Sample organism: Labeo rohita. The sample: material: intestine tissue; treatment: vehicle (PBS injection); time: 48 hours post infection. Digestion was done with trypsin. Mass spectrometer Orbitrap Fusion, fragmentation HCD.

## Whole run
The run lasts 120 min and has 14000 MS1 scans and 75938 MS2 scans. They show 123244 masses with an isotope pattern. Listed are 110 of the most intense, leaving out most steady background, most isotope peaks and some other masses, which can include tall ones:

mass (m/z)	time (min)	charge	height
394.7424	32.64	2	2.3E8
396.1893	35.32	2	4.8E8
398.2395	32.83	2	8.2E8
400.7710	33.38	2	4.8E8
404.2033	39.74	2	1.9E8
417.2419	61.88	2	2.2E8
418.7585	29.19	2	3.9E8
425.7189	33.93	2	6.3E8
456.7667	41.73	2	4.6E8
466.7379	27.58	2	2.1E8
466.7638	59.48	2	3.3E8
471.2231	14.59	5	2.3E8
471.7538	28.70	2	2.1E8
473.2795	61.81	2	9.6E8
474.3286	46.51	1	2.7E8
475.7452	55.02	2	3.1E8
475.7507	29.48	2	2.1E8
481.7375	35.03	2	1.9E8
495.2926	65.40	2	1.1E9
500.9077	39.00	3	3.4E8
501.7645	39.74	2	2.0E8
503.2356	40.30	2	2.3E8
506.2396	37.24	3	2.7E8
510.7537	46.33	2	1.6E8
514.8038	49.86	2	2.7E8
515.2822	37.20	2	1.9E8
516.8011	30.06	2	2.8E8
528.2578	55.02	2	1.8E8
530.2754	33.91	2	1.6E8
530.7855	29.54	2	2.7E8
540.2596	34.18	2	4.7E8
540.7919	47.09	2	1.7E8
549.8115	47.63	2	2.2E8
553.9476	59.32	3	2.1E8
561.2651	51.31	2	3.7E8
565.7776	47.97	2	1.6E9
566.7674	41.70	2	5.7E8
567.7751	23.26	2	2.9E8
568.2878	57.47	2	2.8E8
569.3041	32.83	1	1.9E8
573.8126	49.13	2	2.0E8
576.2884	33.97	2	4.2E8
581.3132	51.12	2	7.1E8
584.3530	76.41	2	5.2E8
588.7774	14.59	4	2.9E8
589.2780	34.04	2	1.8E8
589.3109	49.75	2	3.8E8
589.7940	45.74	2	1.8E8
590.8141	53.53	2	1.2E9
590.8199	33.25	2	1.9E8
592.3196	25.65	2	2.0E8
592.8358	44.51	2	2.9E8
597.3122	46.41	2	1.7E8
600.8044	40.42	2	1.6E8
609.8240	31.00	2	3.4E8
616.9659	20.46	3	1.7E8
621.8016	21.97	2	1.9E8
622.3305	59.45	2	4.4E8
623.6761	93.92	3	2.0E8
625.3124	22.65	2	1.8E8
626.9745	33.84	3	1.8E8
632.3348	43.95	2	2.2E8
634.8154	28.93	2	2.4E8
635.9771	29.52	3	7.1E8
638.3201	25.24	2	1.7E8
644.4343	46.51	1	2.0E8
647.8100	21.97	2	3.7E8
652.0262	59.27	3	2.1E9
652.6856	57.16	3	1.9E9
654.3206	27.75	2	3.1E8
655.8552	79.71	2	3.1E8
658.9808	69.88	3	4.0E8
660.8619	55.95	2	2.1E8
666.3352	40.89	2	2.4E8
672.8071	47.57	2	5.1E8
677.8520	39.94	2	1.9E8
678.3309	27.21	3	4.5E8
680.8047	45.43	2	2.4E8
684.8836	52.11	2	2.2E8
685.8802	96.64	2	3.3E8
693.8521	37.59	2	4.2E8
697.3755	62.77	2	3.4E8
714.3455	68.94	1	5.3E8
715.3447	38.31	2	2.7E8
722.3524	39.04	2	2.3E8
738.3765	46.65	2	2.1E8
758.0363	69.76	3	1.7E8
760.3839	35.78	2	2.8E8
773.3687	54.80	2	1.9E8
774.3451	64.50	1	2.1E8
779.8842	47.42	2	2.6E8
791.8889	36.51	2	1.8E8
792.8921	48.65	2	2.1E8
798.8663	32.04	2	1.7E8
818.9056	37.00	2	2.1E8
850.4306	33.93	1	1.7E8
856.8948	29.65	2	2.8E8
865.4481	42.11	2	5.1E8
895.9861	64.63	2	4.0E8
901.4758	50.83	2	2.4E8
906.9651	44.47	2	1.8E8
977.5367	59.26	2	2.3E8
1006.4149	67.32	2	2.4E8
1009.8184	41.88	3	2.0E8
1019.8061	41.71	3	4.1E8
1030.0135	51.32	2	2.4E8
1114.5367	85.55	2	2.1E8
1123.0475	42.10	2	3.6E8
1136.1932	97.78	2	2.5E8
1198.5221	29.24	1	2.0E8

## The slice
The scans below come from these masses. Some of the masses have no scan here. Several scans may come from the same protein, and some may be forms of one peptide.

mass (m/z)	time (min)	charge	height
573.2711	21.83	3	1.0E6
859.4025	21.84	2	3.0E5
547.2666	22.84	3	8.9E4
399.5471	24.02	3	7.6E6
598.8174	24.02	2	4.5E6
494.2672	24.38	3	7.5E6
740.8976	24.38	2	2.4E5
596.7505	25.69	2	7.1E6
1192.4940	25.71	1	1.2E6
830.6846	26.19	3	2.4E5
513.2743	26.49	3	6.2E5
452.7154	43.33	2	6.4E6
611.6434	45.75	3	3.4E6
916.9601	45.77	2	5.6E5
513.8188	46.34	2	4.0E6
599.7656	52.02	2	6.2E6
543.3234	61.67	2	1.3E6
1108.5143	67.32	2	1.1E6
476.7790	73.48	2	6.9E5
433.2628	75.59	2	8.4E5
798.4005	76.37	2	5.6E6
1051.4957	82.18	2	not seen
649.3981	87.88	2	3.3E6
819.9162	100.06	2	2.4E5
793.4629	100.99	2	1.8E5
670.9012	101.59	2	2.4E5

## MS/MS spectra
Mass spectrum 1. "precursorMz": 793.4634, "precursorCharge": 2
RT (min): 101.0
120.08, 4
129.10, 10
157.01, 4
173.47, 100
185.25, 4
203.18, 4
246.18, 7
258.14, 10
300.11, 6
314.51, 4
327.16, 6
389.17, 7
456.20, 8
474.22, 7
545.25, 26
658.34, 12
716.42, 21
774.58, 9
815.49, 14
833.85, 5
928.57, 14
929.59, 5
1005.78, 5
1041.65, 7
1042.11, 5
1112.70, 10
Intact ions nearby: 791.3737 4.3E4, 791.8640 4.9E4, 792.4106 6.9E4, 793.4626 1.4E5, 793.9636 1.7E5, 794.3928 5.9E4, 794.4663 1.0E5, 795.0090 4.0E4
Labelled peaks:
| m/z | ion |
|---|---|
| 246.18 | y2+ +VK |
| 716.42 | y6+ |
| 815.49 | y7+ +V |
| 928.57 | y8+ +L |
| 1041.65 | y9+ +L |
| 1112.70 | y10+ +A |
| 258.14 | b2+ +(carb)-IT |
| 474.22 | b4+ +SE |
| 545.25 | b5+ +A |
| 658.34 | b6+ +L |
| 327.16 | b3-H2O+ |
| 456.20 | b4-H2O+ |
| 129.10 | a1+ |
Candidate: (carb)-ITSEALLVTQQLVK
Certainty: fairly high, 90%

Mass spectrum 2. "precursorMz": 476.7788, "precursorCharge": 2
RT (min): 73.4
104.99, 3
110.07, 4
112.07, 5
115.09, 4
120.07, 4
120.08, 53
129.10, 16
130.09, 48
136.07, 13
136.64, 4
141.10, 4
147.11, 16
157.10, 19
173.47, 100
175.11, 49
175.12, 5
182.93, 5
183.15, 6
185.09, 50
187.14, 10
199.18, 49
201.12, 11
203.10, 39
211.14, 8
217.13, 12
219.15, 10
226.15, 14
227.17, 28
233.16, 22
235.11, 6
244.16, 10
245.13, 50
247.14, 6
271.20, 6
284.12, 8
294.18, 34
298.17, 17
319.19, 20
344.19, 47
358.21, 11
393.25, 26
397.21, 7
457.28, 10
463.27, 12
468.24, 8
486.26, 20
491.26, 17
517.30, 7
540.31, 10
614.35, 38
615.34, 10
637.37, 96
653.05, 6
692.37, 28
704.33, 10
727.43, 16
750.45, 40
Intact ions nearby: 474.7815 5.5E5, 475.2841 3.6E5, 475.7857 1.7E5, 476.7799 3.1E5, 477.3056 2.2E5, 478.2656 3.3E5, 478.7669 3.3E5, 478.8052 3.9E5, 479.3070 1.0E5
Labelled peaks:
| m/z | ion |
|---|---|
| 147.11 | y1+ +K |
| 294.18 | y2+ +F |
| 393.25 | y3+ +V |
| 540.31 | y4+ +F |
| 637.37 | y5+ +P |
| 319.19 | y5++ |
| 750.45 | y6+ +L |
| 203.10 | b2+ +TT |
| 129.10 | y1-H2O+ |
| 130.09 | y1-NH3+ |
| 185.09 | b2-H2O+ |
| 298.17 | b3-H2O+ |
| 175.11 | a2+ |
| 183.15 | internal-LP-CO |
| 211.14 | internal-LP |
| 217.13 | internal-PF-CO |
| 219.15 | internal-FV-CO |
| 245.13 | internal-PF |
| 247.14 | internal-FV |
| 344.19 | internal-PFV |
| 358.21 | internal-LPF |
| 457.28 | internal-LPFV |
| 491.26 | internal-PFVF |
| 120.08 | imm(F) |
Candidate: TTLPFVFK
Certainty: high, 99%

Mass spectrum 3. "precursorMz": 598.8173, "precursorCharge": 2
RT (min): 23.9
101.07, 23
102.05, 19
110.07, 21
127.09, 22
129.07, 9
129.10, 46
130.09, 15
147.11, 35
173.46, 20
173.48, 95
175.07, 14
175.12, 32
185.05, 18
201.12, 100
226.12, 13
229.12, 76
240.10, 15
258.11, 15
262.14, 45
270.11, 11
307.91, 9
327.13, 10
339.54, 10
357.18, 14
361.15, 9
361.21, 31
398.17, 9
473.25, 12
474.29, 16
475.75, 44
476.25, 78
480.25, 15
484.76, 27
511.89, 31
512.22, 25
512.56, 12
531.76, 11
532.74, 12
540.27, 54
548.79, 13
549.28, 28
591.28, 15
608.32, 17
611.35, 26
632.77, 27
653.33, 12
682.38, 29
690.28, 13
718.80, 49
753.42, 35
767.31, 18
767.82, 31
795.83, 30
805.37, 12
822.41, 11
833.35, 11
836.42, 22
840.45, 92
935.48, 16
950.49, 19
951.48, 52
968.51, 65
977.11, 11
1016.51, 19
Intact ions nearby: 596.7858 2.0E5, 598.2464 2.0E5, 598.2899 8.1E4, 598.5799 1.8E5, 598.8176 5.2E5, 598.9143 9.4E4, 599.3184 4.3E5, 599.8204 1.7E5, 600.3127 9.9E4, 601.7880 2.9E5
Labelled peaks:
| m/z | ion |
|---|---|
| 147.11 | y1+ +K |
| 262.14 | y2+ +D |
| 361.21 | y3+ +V |
| 474.29 | y4+ +I |
| 611.35 | y5+ +H |
| 682.38 | y6+ +A |
| 753.42 | y7+ +A |
| 840.45 | y8+ +S |
| 968.51 | y9+ +Q |
| 484.76 | y9++ |
| 549.28 | y10++ +E |
| 229.12 | b2+ +VE |
| 357.18 | b3+ +Q |
| 836.42 | b8+ |
| 935.48 | b9+ +V |
| 129.10 | y1-H2O+ |
| 130.09 | y1-NH3+ |
| 950.49 | y9-H2O+ |
| 951.48 | y9-NH3+ |
| 475.75 | y9-H2O++ |
| 476.25 | y9-NH3++ |
| 540.27 | y10-H2O++ |
| 201.12 | a2+ |
| 240.10 | internal-EQ-H2O |
| 258.11 | internal-EQ |
| 101.07 | imm(Q) |
| 102.05 | imm(E) |
| 110.07 | imm(H) |
Candidate: VEQSAAHIVDK
Certainty: high, 99%

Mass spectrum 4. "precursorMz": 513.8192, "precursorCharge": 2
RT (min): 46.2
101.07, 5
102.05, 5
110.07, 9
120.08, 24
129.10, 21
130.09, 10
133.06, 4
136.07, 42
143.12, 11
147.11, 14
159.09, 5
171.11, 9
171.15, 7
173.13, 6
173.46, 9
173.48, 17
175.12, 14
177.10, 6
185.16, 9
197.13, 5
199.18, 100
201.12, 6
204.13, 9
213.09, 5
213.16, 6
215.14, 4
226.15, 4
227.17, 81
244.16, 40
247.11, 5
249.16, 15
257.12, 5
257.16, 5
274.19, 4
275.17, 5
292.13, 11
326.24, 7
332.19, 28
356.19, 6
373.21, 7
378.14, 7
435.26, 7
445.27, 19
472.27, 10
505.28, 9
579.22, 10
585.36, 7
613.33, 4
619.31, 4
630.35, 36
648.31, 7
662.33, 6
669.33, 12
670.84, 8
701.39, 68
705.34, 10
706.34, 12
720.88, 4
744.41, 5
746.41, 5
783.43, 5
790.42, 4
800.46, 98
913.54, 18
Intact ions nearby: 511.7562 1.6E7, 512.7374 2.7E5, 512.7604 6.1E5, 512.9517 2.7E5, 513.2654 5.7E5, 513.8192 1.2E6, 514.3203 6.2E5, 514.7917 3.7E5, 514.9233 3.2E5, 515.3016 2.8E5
Labelled peaks:
| m/z | ion |
|---|---|
| 147.11 | y1+ +K |
| 204.13 | y2+ +G |
| 275.17 | y3+ +A |
| 332.19 | y4+ +G |
| 445.27 | y5+ +I |
| 630.35 | y7+ +GQ |
| 701.39 | y8+ +A |
| 800.46 | y9+ +V |
| 913.54 | y10+ +L |
| 227.17 | b2+ +IL |
| 326.24 | b3+ +V |
| 129.10 | y1-H2O+ |
| 130.09 | y1-NH3+ |
| 257.16 | y3-H2O+ |
| 613.33 | y7-NH3+ |
| 783.43 | y9-NH3+ |
| 199.18 | a2+ |
| 143.12 | internal-VA-CO |
| 171.11 | internal-VA |
| 185.16 | internal-LV-CO |
| 213.16 | internal-LV |
| 257.12 | internal-AGQ |
| 356.19 | internal-VAGQ |
| 101.07 | imm(Q) |
Candidate: ILVAGQIGAGK
Certainty: high, 99%

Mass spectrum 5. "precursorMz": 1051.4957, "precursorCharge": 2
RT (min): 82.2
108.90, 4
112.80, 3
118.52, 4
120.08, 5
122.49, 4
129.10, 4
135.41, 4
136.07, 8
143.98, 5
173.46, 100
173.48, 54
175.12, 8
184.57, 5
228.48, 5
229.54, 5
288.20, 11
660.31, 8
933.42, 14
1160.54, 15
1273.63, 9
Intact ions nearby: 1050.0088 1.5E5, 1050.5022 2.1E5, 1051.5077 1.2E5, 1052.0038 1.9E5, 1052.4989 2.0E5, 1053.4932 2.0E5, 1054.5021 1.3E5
Labelled peaks:
| m/z | ion |
|---|---|
| 175.12 | y1+ +R |
| 288.20 | y2+ +I |
| 933.42 | y8+ |
| 1160.54 | y10+ +NI |
| 1273.63 | y11+ +L |
Candidate: AQDVDNWLNIDENTADIR
Certainty: fairly high, 90%

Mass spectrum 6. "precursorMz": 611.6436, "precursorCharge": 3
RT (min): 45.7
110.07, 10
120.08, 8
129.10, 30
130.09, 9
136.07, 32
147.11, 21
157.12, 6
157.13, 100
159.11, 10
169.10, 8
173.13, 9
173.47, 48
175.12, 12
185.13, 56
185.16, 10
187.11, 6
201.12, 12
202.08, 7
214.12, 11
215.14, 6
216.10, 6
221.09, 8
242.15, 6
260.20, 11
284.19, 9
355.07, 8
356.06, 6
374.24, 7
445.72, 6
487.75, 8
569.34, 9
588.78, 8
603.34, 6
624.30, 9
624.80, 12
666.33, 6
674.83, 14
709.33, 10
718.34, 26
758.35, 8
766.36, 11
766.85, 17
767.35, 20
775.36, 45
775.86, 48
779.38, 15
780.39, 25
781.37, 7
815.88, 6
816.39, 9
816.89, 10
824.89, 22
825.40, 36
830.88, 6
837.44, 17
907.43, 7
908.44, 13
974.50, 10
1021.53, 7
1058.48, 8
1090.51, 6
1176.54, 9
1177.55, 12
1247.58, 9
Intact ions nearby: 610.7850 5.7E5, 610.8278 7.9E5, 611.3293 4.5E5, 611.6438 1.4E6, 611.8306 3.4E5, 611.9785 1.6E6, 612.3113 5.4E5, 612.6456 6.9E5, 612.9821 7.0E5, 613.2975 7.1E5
Labelled peaks:
| m/z | ion |
|---|---|
| 147.11 | y1+ +K |
| 260.20 | y2+ +L |
| 374.24 | y3+ +N |
| 603.34 | y5+ +TQ |
| 837.44 | y7+ +SF |
| 974.50 | y8+ +H |
| 487.75 | y8++ |
| 588.78 | y10++ +SD |
| 624.30 | y11++ +A |
| 674.83 | y12++ +T |
| 718.34 | y13++ +S |
| 775.36 | y14++ +N |
| 824.89 | y15++ +V |
| 185.13 | b2+ +AL |
| 284.19 | b3+ +V |
| 129.10 | y1-H2O+ |
| 130.09 | y1-NH3+ |
| 709.33 | y13-H2O++ |
| 766.36 | y14-H2O++ |
| 766.85 | y14-NH3++ |
| 815.88 | y15-H2O++ |
| 816.39 | y15-NH3++ |
| 157.13 | a2+ |
| 202.08 | internal-NS |
| 214.12 | internal-VN |
| 110.07 | imm(H) |
| 120.08 | imm(F) |
| 624.80 | y11++ isotope |
| 767.35 | y14-NH3++ isotope |
| 775.86 | y14++ isotope |
| 816.89 | y15-NH3++ isotope |
| 825.40 | y15++ isotope |
Candidate: ALVNSTASDHSFTQNLK
Certainty: high, 99%

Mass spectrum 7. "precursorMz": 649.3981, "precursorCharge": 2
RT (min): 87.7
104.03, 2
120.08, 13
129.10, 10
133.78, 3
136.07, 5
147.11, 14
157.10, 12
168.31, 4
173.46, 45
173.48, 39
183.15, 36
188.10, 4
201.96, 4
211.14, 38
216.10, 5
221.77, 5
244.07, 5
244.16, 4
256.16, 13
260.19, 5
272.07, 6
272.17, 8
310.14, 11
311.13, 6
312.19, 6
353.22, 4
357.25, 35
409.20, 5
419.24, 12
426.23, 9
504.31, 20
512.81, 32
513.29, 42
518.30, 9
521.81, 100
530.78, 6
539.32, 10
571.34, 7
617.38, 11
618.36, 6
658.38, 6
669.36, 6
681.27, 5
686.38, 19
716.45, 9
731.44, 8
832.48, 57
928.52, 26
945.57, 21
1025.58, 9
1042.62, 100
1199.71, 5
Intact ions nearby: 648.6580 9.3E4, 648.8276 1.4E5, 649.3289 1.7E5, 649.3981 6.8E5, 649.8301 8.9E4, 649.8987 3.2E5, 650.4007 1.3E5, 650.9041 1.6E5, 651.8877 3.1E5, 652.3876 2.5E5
Labelled peaks:
| m/z | ion |
|---|---|
| 147.11 | y1+ +K |
| 260.19 | y2+ +L |
| 357.25 | y3+ +P |
| 504.31 | y4+ +F |
| 731.44 | y6+ +NI |
| 832.48 | y7+ +T |
| 945.57 | y8+ +L |
| 1042.62 | y9+ +P |
| 521.81 | y9++ |
| 571.34 | y10++ +V |
| 157.10 | b2+ +VG |
| 256.16 | b3+ +V |
| 353.22 | b4+ +P |
| 512.81 | y9-H2O++ |
| 129.10 | a2+ |
| 183.15 | internal-PL-CO |
| 188.10 | internal-TN-CO |
| 211.14 | internal-PL |
| 216.10 | internal-TN |
| 312.19 | internal-PLT |
| 426.23 | internal-PLTN |
| 539.32 | internal-PLTNI |
| 686.38 | internal-PLTNIF |
| 120.08 | imm(F) |
Candidate: VGVPLTNIFPLK
Certainty: high, 99%

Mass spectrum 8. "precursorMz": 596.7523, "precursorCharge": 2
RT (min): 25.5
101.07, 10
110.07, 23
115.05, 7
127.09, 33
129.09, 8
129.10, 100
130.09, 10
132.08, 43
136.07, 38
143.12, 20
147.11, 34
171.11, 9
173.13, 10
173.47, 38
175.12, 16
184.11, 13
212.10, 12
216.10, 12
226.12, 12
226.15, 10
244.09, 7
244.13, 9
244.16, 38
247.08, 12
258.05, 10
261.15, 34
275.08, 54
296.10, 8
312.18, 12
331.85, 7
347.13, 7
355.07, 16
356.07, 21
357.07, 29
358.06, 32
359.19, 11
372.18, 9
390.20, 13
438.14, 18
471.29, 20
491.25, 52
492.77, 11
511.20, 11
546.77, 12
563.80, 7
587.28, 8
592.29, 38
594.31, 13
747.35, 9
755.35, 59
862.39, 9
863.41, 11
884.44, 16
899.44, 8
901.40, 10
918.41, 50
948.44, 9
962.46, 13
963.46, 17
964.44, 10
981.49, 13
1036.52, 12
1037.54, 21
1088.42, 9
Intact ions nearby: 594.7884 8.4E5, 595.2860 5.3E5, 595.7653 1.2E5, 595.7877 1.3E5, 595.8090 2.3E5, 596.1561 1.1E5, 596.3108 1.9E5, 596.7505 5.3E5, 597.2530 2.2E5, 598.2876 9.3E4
Labelled peaks:
| m/z | ion |
|---|---|
| 147.11 | y1+ +K |
| 261.15 | y2+ +N |
| 390.20 | y3+ +E |
| 491.25 | y4+ +T |
| 592.29 | y5+ +T |
| 755.35 | y6+ +Y |
| 918.41 | y7+ +Y |
| 275.08 | b2+ +NC(cam) |
| 438.14 | b3+ +Y |
| 129.10 | y1-H2O+ |
| 130.09 | y1-NH3+ |
| 244.13 | y2-NH3+ |
| 372.18 | y3-H2O+ |
| 258.05 | b2-NH3+ |
| 247.08 | a2+ |
| 136.07 | imm(Y) |
Candidate: NC(cam)YYTTENK
Certainty: high, 99%

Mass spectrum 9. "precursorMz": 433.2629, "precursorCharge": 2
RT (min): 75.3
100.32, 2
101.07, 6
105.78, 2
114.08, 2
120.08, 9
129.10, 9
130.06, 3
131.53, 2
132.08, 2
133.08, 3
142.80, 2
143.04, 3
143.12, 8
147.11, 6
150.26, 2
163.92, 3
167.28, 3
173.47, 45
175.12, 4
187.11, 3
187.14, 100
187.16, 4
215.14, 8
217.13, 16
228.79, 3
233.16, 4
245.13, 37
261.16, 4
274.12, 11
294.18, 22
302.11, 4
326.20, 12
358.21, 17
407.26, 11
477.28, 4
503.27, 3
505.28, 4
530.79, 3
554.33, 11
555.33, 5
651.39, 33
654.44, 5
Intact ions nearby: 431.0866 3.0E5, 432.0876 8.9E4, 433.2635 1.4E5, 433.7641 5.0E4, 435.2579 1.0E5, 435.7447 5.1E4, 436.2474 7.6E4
Labelled peaks:
| m/z | ion |
|---|---|
| 147.11 | y1+ +K |
| 294.18 | y2+ +F |
| 407.26 | y3+ +I |
| 554.33 | y4+ +F |
| 651.39 | y5+ +P |
| 326.20 | y5++ |
| 215.14 | b2+ +TL |
| 129.10 | y1-H2O+ |
| 187.14 | a2+ |
| 217.13 | internal-PF-CO |
| 233.16 | internal-FI-CO |
| 245.13 | internal-PF |
| 261.16 | internal-FI |
| 358.21 | internal-LPF |
| 120.08 | imm(F) |
Candidate: TLPFIFK
Certainty: high, 99%

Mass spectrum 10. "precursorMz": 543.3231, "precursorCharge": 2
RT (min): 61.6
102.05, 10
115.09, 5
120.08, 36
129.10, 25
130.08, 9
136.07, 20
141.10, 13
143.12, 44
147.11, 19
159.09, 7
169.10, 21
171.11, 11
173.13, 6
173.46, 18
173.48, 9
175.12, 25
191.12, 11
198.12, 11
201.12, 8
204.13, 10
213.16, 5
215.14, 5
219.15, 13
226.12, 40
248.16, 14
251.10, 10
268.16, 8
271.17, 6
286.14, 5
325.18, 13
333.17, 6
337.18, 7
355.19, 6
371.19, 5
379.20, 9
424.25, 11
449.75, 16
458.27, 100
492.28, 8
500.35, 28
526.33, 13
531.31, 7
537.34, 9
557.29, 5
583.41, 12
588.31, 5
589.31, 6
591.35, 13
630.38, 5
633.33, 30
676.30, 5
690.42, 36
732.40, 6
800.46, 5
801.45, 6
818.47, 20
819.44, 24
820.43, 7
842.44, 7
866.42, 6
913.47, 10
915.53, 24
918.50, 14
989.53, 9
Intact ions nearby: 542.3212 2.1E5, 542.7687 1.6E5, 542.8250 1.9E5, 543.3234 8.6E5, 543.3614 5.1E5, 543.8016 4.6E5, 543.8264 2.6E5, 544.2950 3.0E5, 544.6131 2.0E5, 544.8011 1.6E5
Labelled peaks:
| m/z | ion |
|---|---|
| 147.11 | y1+ +K |
| 248.16 | y2+ +T |
| 379.20 | y3+ +M |
| 492.28 | y4+ +I |
| 591.35 | y5+ +V |
| 690.42 | y6+ +V |
| 818.47 | y7+ +Q |
| 915.53 | y8+ +P |
| 458.27 | y8++ |
| 171.11 | b2+ +GI |
| 268.16 | b3+ +P |
| 129.10 | y1-H2O+ |
| 130.08 | y1-NH3+ |
| 800.46 | y7-H2O+ |
| 801.45 | y7-NH3+ |
| 449.75 | y8-NH3++ |
| 143.12 | a2+ |
| 325.18 | internal-PQV |
| 424.25 | internal-PQVV |
| 537.34 | internal-PQVVI |
Candidate: GIPQVVIMTK
Certainty: high, 98%

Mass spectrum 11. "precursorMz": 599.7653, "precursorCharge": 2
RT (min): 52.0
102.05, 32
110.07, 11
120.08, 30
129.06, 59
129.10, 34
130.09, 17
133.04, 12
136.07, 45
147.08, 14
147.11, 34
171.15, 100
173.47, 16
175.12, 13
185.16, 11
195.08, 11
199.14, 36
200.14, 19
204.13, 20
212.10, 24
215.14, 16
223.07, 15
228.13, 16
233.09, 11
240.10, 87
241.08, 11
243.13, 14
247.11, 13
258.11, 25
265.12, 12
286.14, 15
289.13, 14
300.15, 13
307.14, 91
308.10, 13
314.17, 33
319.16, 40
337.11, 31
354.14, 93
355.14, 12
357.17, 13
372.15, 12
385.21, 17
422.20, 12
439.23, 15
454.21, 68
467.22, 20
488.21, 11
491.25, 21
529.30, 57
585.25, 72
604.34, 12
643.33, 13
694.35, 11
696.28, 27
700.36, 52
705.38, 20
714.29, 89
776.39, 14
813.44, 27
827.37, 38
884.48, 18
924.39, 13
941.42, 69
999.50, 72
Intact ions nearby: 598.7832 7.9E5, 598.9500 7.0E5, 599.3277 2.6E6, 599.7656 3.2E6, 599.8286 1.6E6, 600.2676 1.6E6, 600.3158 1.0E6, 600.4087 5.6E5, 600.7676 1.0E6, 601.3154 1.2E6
Labelled peaks:
| m/z | ion |
|---|---|
| 147.11 | y1+ +K |
| 307.14 | y2+ +C(cam) |
| 454.21 | y3+ +F |
| 585.25 | y4+ +M |
| 714.29 | y5+ +E |
| 827.37 | y6+ +L |
| 941.42 | y7+ +N |
| 258.11 | b2+ +EQ |
| 372.15 | b3+ +N |
| 129.10 | y1-H2O+ |
| 130.09 | y1-NH3+ |
| 289.13 | y2-H2O+ |
| 696.28 | y5-H2O+ |
| 924.39 | y7-NH3+ |
| 240.10 | b2-H2O+ |
| 241.08 | b2-NH3+ |
| 354.14 | b3-H2O+ |
| 467.22 | b4-H2O+ |
| 102.05 | a1+ |
| 200.14 | internal-NL-CO |
| 215.14 | internal-LE-CO |
| 228.13 | internal-NL |
| 243.13 | internal-LE |
| 308.10 | internal-FC(cam) |
| 357.17 | internal-NLE |
| 488.21 | internal-NLEM |
| 120.08 | imm(F) |
| 133.04 | imm(C(cam)) |
Candidate: EQNLEMFC(cam)K
Certainty: high, 99%

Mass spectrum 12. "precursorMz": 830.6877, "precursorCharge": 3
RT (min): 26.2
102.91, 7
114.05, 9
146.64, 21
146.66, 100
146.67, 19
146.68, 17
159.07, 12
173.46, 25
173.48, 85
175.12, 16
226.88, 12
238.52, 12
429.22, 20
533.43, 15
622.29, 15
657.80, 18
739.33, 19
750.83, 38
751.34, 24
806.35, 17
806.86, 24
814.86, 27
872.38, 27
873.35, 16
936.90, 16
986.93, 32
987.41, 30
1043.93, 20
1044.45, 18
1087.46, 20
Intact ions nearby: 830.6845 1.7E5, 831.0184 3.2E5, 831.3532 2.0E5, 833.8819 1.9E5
Labelled peaks:
| m/z | ion |
|---|---|
| 175.12 | y1+ +R |
| 429.22 | y7++ |
| 622.29 | y11++ |
| 657.80 | y12++ +A |
| 750.83 | y14++ +GE |
| 814.86 | y15++ +Q |
| 872.38 | y16++ +D |
| 986.93 | y18++ +TQ |
| 1087.46 | y20++ +SN |
| 806.35 | y15-NH3++ |
| 806.86 | y15-NH3++ isotope |
Candidate: DSNSNTQDQGEAGEAEPAENRDR
Certainty: fairly high, 90%

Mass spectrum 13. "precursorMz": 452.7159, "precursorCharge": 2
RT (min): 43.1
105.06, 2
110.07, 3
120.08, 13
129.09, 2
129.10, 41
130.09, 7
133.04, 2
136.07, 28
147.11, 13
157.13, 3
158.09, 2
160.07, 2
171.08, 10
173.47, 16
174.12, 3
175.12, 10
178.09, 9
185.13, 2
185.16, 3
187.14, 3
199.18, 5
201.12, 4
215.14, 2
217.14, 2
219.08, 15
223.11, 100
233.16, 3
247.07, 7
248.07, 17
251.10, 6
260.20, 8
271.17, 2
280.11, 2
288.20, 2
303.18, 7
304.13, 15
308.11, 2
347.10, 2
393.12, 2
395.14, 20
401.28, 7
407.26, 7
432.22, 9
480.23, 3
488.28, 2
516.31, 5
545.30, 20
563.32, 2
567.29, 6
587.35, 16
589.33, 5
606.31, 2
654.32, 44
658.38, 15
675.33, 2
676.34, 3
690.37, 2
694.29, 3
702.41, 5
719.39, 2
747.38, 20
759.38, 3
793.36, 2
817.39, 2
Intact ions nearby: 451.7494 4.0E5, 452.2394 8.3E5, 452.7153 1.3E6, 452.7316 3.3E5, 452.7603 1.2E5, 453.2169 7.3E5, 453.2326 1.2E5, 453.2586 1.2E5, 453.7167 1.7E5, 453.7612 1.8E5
Labelled peaks:
| m/z | ion |
|---|---|
| 147.11 | y1+ +K |
| 260.20 | y2+ +I |
| 407.26 | y3+ +F |
| 567.29 | y4+ +C(cam) |
| 654.32 | y5+ +S |
| 817.39 | y6+ +Y |
| 251.10 | b2+ +SY |
| 129.10 | y1-H2O+ |
| 130.09 | y1-NH3+ |
| 223.11 | a2+ |
| 248.07 | internal-SC(cam) |
| 280.11 | internal-C(cam)F-CO |
| 308.11 | internal-C(cam)F |
| 395.14 | internal-SC(cam)F |
| 120.08 | imm(F) |
| 133.04 | imm(C(cam)) |
| 136.07 | imm(Y) |
Candidate: SYSC(cam)FIK
Certainty: high, 99%

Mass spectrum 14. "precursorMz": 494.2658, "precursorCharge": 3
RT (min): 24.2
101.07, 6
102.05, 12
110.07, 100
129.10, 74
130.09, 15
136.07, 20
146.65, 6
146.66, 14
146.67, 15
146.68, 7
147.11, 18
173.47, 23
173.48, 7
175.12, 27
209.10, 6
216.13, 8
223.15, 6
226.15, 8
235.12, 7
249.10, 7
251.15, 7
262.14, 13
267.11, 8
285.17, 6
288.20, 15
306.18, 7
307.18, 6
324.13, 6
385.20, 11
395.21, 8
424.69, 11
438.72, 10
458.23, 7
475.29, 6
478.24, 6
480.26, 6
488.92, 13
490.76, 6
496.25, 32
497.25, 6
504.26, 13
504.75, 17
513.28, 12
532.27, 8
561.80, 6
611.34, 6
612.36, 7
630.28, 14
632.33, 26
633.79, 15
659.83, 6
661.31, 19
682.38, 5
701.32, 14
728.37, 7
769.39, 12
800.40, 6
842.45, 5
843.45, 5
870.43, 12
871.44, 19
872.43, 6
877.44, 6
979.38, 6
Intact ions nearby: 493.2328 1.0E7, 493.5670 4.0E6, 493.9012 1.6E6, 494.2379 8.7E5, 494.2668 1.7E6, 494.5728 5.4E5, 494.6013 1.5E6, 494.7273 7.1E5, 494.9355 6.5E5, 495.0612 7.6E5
Relative to scan 3, this peptide measures about 284.16 Da heavier. Recurring here: that scan's y1+, y2+ and y6+. Moved by the same mass: scan 3's b2+ to 513.28 (b4+ here).
Labelled peaks:
| m/z | ion |
|---|---|
| 147.11 | y1+ +K |
| 262.14 | y2+ +D |
| 306.18 | y5++ +HIV |
| 682.38 | y6+ +A |
| 285.17 | b2+ +QR |
| 513.28 | b4+ +VE |
| 728.37 | b6+ +QS |
| 870.43 | b8+ +AA |
| 129.10 | y1-H2O+ |
| 130.09 | y1-NH3+ |
| 496.25 | b4-NH3+ |
| 101.07 | a1+ |
| 842.45 | a8+ |
| 102.05 | imm(E) |
| 110.07 | imm(H) |
| 843.45 | a8+ isotope |
Candidate: QRVEQSAAHIVDK
Certainty: high, 99%

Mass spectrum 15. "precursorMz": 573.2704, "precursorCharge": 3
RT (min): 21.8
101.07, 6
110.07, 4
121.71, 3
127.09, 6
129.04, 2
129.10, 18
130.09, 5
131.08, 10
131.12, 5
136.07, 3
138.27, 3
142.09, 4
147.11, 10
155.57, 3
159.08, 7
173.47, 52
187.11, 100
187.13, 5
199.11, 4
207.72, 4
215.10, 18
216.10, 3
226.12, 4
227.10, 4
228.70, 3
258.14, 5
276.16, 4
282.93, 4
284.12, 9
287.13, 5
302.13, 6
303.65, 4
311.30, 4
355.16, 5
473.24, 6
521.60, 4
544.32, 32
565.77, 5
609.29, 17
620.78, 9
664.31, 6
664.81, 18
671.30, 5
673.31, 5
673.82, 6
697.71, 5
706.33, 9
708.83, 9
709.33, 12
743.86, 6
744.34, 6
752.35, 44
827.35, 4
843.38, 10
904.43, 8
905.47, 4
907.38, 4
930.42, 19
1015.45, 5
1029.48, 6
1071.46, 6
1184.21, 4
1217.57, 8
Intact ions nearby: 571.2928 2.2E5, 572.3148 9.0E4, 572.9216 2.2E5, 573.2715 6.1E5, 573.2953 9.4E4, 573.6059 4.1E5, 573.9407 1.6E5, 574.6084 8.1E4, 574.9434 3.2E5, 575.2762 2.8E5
Labelled peaks:
| m/z | ion |
|---|---|
| 147.11 | y1+ +K |
| 276.16 | y2+ +E |
| 706.33 | y6+ |
| 843.38 | y7+ +H |
| 930.42 | y8+ +S |
| 1029.48 | y9+ +V |
| 565.77 | y10++ +T |
| 1217.57 | y11+ +S |
| 609.29 | y11++ |
| 673.31 | y12++ +Q |
| 708.83 | y13++ +A |
| 752.35 | y14++ +S |
| 215.10 | b2+ +DV |
| 302.13 | b3+ +S |
| 129.10 | y1-H2O+ |
| 130.09 | y1-NH3+ |
| 258.14 | y2-H2O+ |
| 473.24 | y4-H2O+ |
| 664.31 | y12-H2O++ |
| 664.81 | y12-NH3++ |
| 284.12 | b3-H2O+ |
| 355.16 | b4-H2O+ |
| 671.30 | b7-H2O+ |
| 187.11 | a2+ |
| 131.08 | internal-SA-CO |
| 159.08 | internal-SA |
| 287.13 | internal-SAQ |
| 101.07 | imm(Q) |
| 110.07 | imm(H) |
| 709.33 | y13++ isotope |
Candidate: DVSAQSTVSHSQSQEK
Certainty: high, 99%

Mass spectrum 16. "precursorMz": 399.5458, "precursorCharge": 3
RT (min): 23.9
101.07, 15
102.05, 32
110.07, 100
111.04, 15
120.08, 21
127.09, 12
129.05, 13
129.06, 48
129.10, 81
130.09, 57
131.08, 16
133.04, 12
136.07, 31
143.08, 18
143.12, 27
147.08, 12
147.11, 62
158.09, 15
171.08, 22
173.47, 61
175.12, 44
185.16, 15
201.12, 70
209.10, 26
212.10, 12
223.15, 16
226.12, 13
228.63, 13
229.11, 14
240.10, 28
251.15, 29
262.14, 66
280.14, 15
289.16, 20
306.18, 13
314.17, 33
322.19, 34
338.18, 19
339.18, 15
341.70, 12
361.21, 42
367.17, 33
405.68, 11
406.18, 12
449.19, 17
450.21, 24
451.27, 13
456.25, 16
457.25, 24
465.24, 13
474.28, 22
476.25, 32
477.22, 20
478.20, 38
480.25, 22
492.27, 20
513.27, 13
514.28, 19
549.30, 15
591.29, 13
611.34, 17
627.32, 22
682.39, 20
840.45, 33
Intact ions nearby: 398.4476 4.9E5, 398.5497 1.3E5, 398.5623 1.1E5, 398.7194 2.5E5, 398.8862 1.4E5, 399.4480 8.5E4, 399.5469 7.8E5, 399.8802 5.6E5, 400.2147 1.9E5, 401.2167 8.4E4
Same neutral mass as scan 3, at another charge and at about the same time. Shared peaks include that scan's b2+, y1+, y2+, y3+, y4+, y5+, y6+ and y8+.
Labelled peaks:
| m/z | ion |
|---|---|
| 147.11 | y1+ +K |
| 262.14 | y2+ +D |
| 361.21 | y3+ +V |
| 474.28 | y4+ +I |
| 611.34 | y5+ +H |
| 306.18 | y5++ |
| 682.39 | y6+ +A |
| 341.70 | y6++ |
| 840.45 | y8+ +SA |
| 229.11 | b2+ +VE |
| 129.10 | y1-H2O+ |
| 130.09 | y1-NH3+ |
| 476.25 | y9-NH3++ |
| 201.12 | a2+ |
| 280.14 | internal-AAH |
| 322.19 | internal-AHI |
| 367.17 | internal-SAAH |
| 465.24 | internal-HIVD |
| 101.07 | imm(Q) |
| 102.05 | imm(E) |
| 110.07 | imm(H) |
Candidate: VEQSAAHIVDK
Certainty: high, 99%

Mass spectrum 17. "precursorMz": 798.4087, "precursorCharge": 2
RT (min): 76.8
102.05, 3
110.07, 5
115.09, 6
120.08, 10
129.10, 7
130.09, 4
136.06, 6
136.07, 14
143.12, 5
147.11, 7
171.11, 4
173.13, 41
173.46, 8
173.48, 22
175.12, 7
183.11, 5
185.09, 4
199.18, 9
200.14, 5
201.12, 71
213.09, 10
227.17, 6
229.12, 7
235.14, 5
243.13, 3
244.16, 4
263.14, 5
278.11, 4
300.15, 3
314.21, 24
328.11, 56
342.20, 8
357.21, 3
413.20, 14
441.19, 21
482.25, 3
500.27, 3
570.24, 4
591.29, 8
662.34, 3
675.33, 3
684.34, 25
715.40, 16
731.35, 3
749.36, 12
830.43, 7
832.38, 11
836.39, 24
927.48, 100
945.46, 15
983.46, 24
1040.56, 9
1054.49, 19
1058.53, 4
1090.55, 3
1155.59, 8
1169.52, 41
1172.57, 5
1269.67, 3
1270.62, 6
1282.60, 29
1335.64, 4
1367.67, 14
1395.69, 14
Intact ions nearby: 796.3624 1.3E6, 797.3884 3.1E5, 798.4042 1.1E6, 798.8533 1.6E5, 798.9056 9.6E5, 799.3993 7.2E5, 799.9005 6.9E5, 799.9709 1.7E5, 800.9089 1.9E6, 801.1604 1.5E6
Labelled peaks:
| m/z | ion |
|---|---|
| 147.11 | y1+ +K |
| 591.29 | y5+ |
| 749.36 | y7+ +SA |
| 836.39 | y8+ +S |
| 983.46 | y9+ +F |
| 1054.49 | y10+ +A |
| 1169.52 | y11+ +D |
| 1282.60 | y12+ +L |
| 1395.69 | y13+ +I |
| 201.12 | b2+ +TV |
| 314.21 | b3+ +I |
| 129.10 | y1-H2O+ |
| 130.09 | y1-NH3+ |
| 357.21 | y3-H2O+ |
| 731.35 | y7-H2O+ |
| 183.11 | b2-H2O+ |
| 173.13 | a2+ |
| 199.18 | internal-IL-CO |
| 227.17 | internal-IL |
| 300.15 | internal-LDA |
| 342.20 | internal-ILD |
| 102.05 | imm(E) |
| 120.08 | imm(F) |
Candidate: TVILDAFSSASEEVK
Certainty: high, 99%
Probable co-eluting peptide: EVPDDLPDGLEQLR/2 at m/z 798.40, with y1+ 175.12, b2+ 229.12, b4+ 441.19, y6+ 715.40, y7+ 830.43, y8+ 927.48, y9+ 1040.56, y10+ 1155.59, y11+ 1270.62, y12+ 1367.67

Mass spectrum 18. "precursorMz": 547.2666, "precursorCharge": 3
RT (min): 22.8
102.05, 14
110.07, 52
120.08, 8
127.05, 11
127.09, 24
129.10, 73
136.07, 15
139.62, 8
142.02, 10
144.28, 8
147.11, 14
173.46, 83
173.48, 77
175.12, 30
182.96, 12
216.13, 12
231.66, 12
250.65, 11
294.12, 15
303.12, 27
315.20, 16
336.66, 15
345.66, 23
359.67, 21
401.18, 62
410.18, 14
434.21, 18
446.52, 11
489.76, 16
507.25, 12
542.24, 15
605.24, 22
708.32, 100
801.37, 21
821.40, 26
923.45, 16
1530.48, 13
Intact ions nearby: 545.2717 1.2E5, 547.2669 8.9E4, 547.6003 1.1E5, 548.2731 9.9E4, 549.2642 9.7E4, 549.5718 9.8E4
Labelled peaks:
| m/z | ion |
|---|---|
| 175.12 | y1+ +R |
| 507.25 | y5+ |
| 708.32 | y8+ +GGS |
| 821.40 | y9+ +L |
| 605.24 | b6+ |
| 303.12 | b6++ |
| 359.67 | b7++ +L |
| 410.18 | b8++ +T |
| 345.66 | y8-H2O++ |
| 294.12 | b6-H2O++ |
| 801.37 | b8-H2O+ |
| 401.18 | b8-H2O++ |
| 110.07 | imm(H) |
Candidate: HADHGSLTLGGSGTSSR
Certainty: fairly high, 90%

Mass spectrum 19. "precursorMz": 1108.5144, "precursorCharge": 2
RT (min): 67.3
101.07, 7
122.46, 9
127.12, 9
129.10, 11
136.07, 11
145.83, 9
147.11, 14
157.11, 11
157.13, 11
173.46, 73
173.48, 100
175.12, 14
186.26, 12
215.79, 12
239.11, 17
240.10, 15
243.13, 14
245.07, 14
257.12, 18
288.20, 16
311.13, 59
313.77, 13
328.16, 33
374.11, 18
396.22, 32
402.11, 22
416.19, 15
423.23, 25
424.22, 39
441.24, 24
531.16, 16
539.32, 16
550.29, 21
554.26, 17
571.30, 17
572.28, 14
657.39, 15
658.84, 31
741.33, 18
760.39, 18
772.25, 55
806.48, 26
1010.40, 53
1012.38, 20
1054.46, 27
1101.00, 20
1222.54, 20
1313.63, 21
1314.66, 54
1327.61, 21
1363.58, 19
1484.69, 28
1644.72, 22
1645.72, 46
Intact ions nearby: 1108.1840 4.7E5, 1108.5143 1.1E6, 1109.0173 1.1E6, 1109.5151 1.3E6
Labelled peaks:
| m/z | ion |
|---|---|
| 147.11 | y1+ +K |
| 741.33 | y7+ |
| 1644.72 | y15+ |
| 257.12 | b2+ +QQ |
| 328.16 | b3+ +A |
| 441.24 | b4+ +I |
| 572.28 | b5+ +M |
| 129.10 | y1-H2O+ |
| 239.11 | b2-H2O+ |
| 240.10 | b2-NH3+ |
| 311.13 | b3-NH3+ |
| 423.23 | b4-H2O+ |
| 424.22 | b4-NH3+ |
| 554.26 | b5-H2O+ |
| 101.07 | a1+ |
| 136.07 | imm(Y) |
Candidate: QQAIMPGQSYELEDGTSSFK
Certainty: fairly high, 90%

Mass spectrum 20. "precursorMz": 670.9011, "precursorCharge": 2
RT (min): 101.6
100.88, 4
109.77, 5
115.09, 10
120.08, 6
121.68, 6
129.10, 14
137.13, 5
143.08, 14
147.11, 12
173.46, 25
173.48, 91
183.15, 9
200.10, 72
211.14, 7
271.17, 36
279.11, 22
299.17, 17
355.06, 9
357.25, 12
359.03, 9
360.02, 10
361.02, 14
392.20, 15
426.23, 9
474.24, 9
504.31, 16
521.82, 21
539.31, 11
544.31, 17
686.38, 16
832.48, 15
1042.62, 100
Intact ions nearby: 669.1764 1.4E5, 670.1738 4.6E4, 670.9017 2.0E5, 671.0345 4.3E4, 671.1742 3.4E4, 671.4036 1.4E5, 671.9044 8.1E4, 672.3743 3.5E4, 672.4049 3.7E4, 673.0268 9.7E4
Relative to scan 7, this peptide measures about 43.01 Da heavier. Shared peaks include that scan's y1+, y3+, y4+, y7+, y9+ and y9++. Shifted by that mass: scan 7's b2+ to 200.10, b3+ to 299.17.
Labelled peaks:
| m/z | ion |
|---|---|
| 147.11 | y1+ +K |
| 357.25 | y3+ +PL |
| 504.31 | y4+ +F |
| 832.48 | y7+ +TNI |
| 1042.62 | y9+ +PL |
| 521.82 | y9++ |
| 143.08 | b1+ +(carb)-V |
| 200.10 | b2+ +G |
| 299.17 | b3+ +V |
| 129.10 | y1-H2O+ |
| 115.09 | a1+ |
| 271.17 | a3+ |
| 183.15 | internal-PL-CO |
| 211.14 | internal-PL |
| 426.23 | internal-PLTN |
| 686.38 | internal-PLTNIF |
| 120.08 | imm(F) |
Candidate: (carb)-VGVPLTNIFPLK
Certainty: fairly high, 85%
Other contenders: anything else - very low, 15%

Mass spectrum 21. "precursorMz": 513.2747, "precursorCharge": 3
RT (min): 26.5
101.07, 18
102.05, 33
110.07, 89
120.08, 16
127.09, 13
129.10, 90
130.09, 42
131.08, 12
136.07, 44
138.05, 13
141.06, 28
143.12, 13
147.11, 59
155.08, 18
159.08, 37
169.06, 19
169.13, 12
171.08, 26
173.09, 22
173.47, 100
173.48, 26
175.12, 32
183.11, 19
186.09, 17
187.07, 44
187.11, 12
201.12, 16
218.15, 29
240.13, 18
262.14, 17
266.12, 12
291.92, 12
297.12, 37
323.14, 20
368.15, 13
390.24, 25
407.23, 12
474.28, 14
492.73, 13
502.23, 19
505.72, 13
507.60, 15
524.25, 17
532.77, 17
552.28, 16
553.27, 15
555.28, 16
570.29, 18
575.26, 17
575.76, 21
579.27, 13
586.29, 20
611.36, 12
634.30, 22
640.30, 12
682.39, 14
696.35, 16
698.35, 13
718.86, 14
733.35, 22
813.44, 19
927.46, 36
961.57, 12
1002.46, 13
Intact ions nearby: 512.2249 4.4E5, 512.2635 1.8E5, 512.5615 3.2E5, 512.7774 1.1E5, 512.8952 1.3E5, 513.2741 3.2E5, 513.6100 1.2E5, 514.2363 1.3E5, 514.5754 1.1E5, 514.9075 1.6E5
Compared with scan 14, the neutral mass is about 57.03 Da heavier. Recurring here: that scan's y1+, y2+ and y6+. Shifted by that mass: that scan's b4+ to 570.29, b8+ to 927.46.
Labelled peaks:
| m/z | ion |
|---|---|
| 147.11 | y1+ +K |
| 262.14 | y2+ +D |
| 474.28 | y4+ +IV |
| 611.36 | y5+ +H |
| 682.39 | y6+ +A |
| 186.09 | b1+ +(cam)-Q |
| 570.29 | b4+ +RVE |
| 698.35 | b5+ +Q |
| 927.46 | b8+ +SAA |
| 532.77 | b9++ +H |
| 696.35 | b12++ +IVD |
| 129.10 | y1-H2O+ |
| 130.09 | y1-NH3+ |
| 552.28 | b4-H2O+ |
| 553.27 | b4-NH3+ |
| 524.25 | b9-NH3++ |
| 507.60 | parent-NH3+++ |
| 101.07 | imm(Q) |
| 102.05 | imm(E) |
| 110.07 | imm(H) |
Candidate: (cam)-QRVEQSAAHIVDK
Certainty: medium, 80%
Other contenders: anything else - very low, 20%

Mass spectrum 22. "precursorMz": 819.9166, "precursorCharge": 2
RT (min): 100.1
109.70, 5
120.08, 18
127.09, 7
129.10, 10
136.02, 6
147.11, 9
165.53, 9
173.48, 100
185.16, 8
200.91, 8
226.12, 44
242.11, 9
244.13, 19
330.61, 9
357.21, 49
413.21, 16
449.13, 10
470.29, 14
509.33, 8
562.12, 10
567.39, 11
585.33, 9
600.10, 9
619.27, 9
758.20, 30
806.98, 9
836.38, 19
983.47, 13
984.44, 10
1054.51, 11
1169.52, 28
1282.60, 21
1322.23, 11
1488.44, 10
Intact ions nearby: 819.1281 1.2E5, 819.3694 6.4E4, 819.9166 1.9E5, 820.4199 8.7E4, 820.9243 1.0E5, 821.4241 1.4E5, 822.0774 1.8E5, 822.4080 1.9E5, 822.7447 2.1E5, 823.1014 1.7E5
Labelled peaks:
| m/z | ion |
|---|---|
| 147.11 | y1+ +K |
| 983.47 | y9+ |
| 1169.52 | y11+ +DA |
| 1282.60 | y12+ +L |
| 244.13 | b2+ +(carb)-TV |
| 357.21 | b3+ +I |
| 470.29 | b4+ +L |
| 129.10 | y1-H2O+ |
| 226.12 | b2-H2O+ |
| 120.08 | imm(F) |
Candidate: (carb)-TVILDAFSSASEEVK
Certainty: low, 40%
Other contenders: anything else - low, 60%

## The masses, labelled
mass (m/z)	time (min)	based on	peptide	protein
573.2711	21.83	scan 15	DVSAQSTVSHSQSQEK	Desmoglein-2-like protein (A0A498LW50)
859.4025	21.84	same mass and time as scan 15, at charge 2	DVSAQSTVSHSQSQEK	Desmoglein-2-like protein (A0A498LW50)
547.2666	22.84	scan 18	HADHGSLTLGGSGTSSR	HECT-type E3 ubiquitin transferase (A0ABQ8LH23)
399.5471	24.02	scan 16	VEQSAAHIVDK	Upstream stimulatory factor 1 (A0ABQ8MPD3)
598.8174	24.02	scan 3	VEQSAAHIVDK	Upstream stimulatory factor 1 (A0ABQ8MPD3)
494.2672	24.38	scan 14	QRVEQSAAHIVDK	Upstream stimulatory factor 1 (A0ABQ8MPD3)
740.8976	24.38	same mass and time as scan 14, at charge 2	QRVEQSAAHIVDK	Upstream stimulatory factor 1 (A0ABQ8MPD3)
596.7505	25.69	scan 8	NC(cam)YYTTENK	Upstream stimulatory factor 1 (A0ABQ8MPD3)
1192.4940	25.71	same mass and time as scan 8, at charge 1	NC(cam)YYTTENK	Upstream stimulatory factor 1 (A0ABQ8MPD3)
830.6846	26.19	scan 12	DSNSNTQDQGEAGEAEPAENRDR	HECT-type E3 ubiquitin transferase (A0ABQ8LH23)
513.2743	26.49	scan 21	(cam)-QRVEQSAAHIVDK (uncertain)	Upstream stimulatory factor 1 (A0ABQ8MPD3), if the peptide is right
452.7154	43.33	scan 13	SYSC(cam)FIK	Upstream stimulatory factor 1 (A0ABQ8MPD3)
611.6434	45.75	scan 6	ALVNSTASDHSFTQNLK	Interferon-induced 44-like protein (A0A498MU70)
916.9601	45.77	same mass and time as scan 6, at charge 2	ALVNSTASDHSFTQNLK	Interferon-induced 44-like protein (A0A498MU70)
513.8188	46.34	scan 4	ILVAGQIGAGK	Interferon-induced 44-like protein (A0A498MU70)
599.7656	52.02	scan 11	EQNLEMFC(cam)K	Upstream stimulatory factor 1 (A0ABQ8MPD3)
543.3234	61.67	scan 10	GIPQVVIMTK	Interferon-induced 44-like protein (A0A498MU70)
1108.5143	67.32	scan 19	QQAIMPGQSYELEDGTSSFK	phosphorylase kinase (A0A498NQB1)
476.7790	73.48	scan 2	TTLPFVFK	a variant or close relative of Interferon-induced 44-like protein (A0A498MU70)
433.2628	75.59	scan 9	TLPFIFK	Interferon-induced 44-like protein (A0A498MU70)
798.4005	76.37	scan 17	TVILDAFSSASEEVK	Cullin-associated NEDD8-dissociated protein 1 (A0ABQ8MRK3)
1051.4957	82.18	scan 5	AQDVDNWLNIDENTADIR	a variant or close relative of Desmoglein-2-like protein (A0A498LW50)
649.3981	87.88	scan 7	VGVPLTNIFPLK	Interferon-induced 44-like protein (A0A498MU70)
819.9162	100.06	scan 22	(carb)-TVILDAFSSASEEVK (only a guess)	Cullin-associated NEDD8-dissociated protein 1 (A0ABQ8MRK3), if the peptide is right
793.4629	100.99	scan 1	(carb)-ITSEALLVTQQLVK	Cullin-associated NEDD8-dissociated protein 1 (A0ABQ8MRK3)
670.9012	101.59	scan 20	(carb)-VGVPLTNIFPLK	Interferon-induced 44-like protein (A0A498MU70)

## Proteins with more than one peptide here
- Scans 1 and 17: 2 peptides of Cullin-associated NEDD8-dissociated protein 1 (H4Q32_021746, A0ABQ8MRK3). These scans cover residues 461-474 and 785-799 of its 1526 residues. Scan 22 may belong here too.
- Scans 2, 4, 6, 7, 9, 10 and 20: 6 peptides of Interferon-induced 44-like protein (ROHU_022341, A0A498MU70) or of its close relatives.
- Scans 3, 8, 11, 13, 14 and 16: 5 peptides of Upstream stimulatory factor 1 (H4Q32_002967, A0ABQ8MPD3). These scans cover residues 87-95, 107-115 and 157-176 of its 490 residues. Scan 21 may belong here too.
- Scans 5 and 15: 2 peptides of Desmoglein-2-like protein (ROHU_037268, A0A498LW50) or of its close relatives.
- Scans 12 and 18: 2 peptides of HECT-type E3 ubiquitin transferase (H4Q32_015661, A0ABQ8LH23). These scans cover residues 2411-2433 and 2640-2656 of its 4610 residues.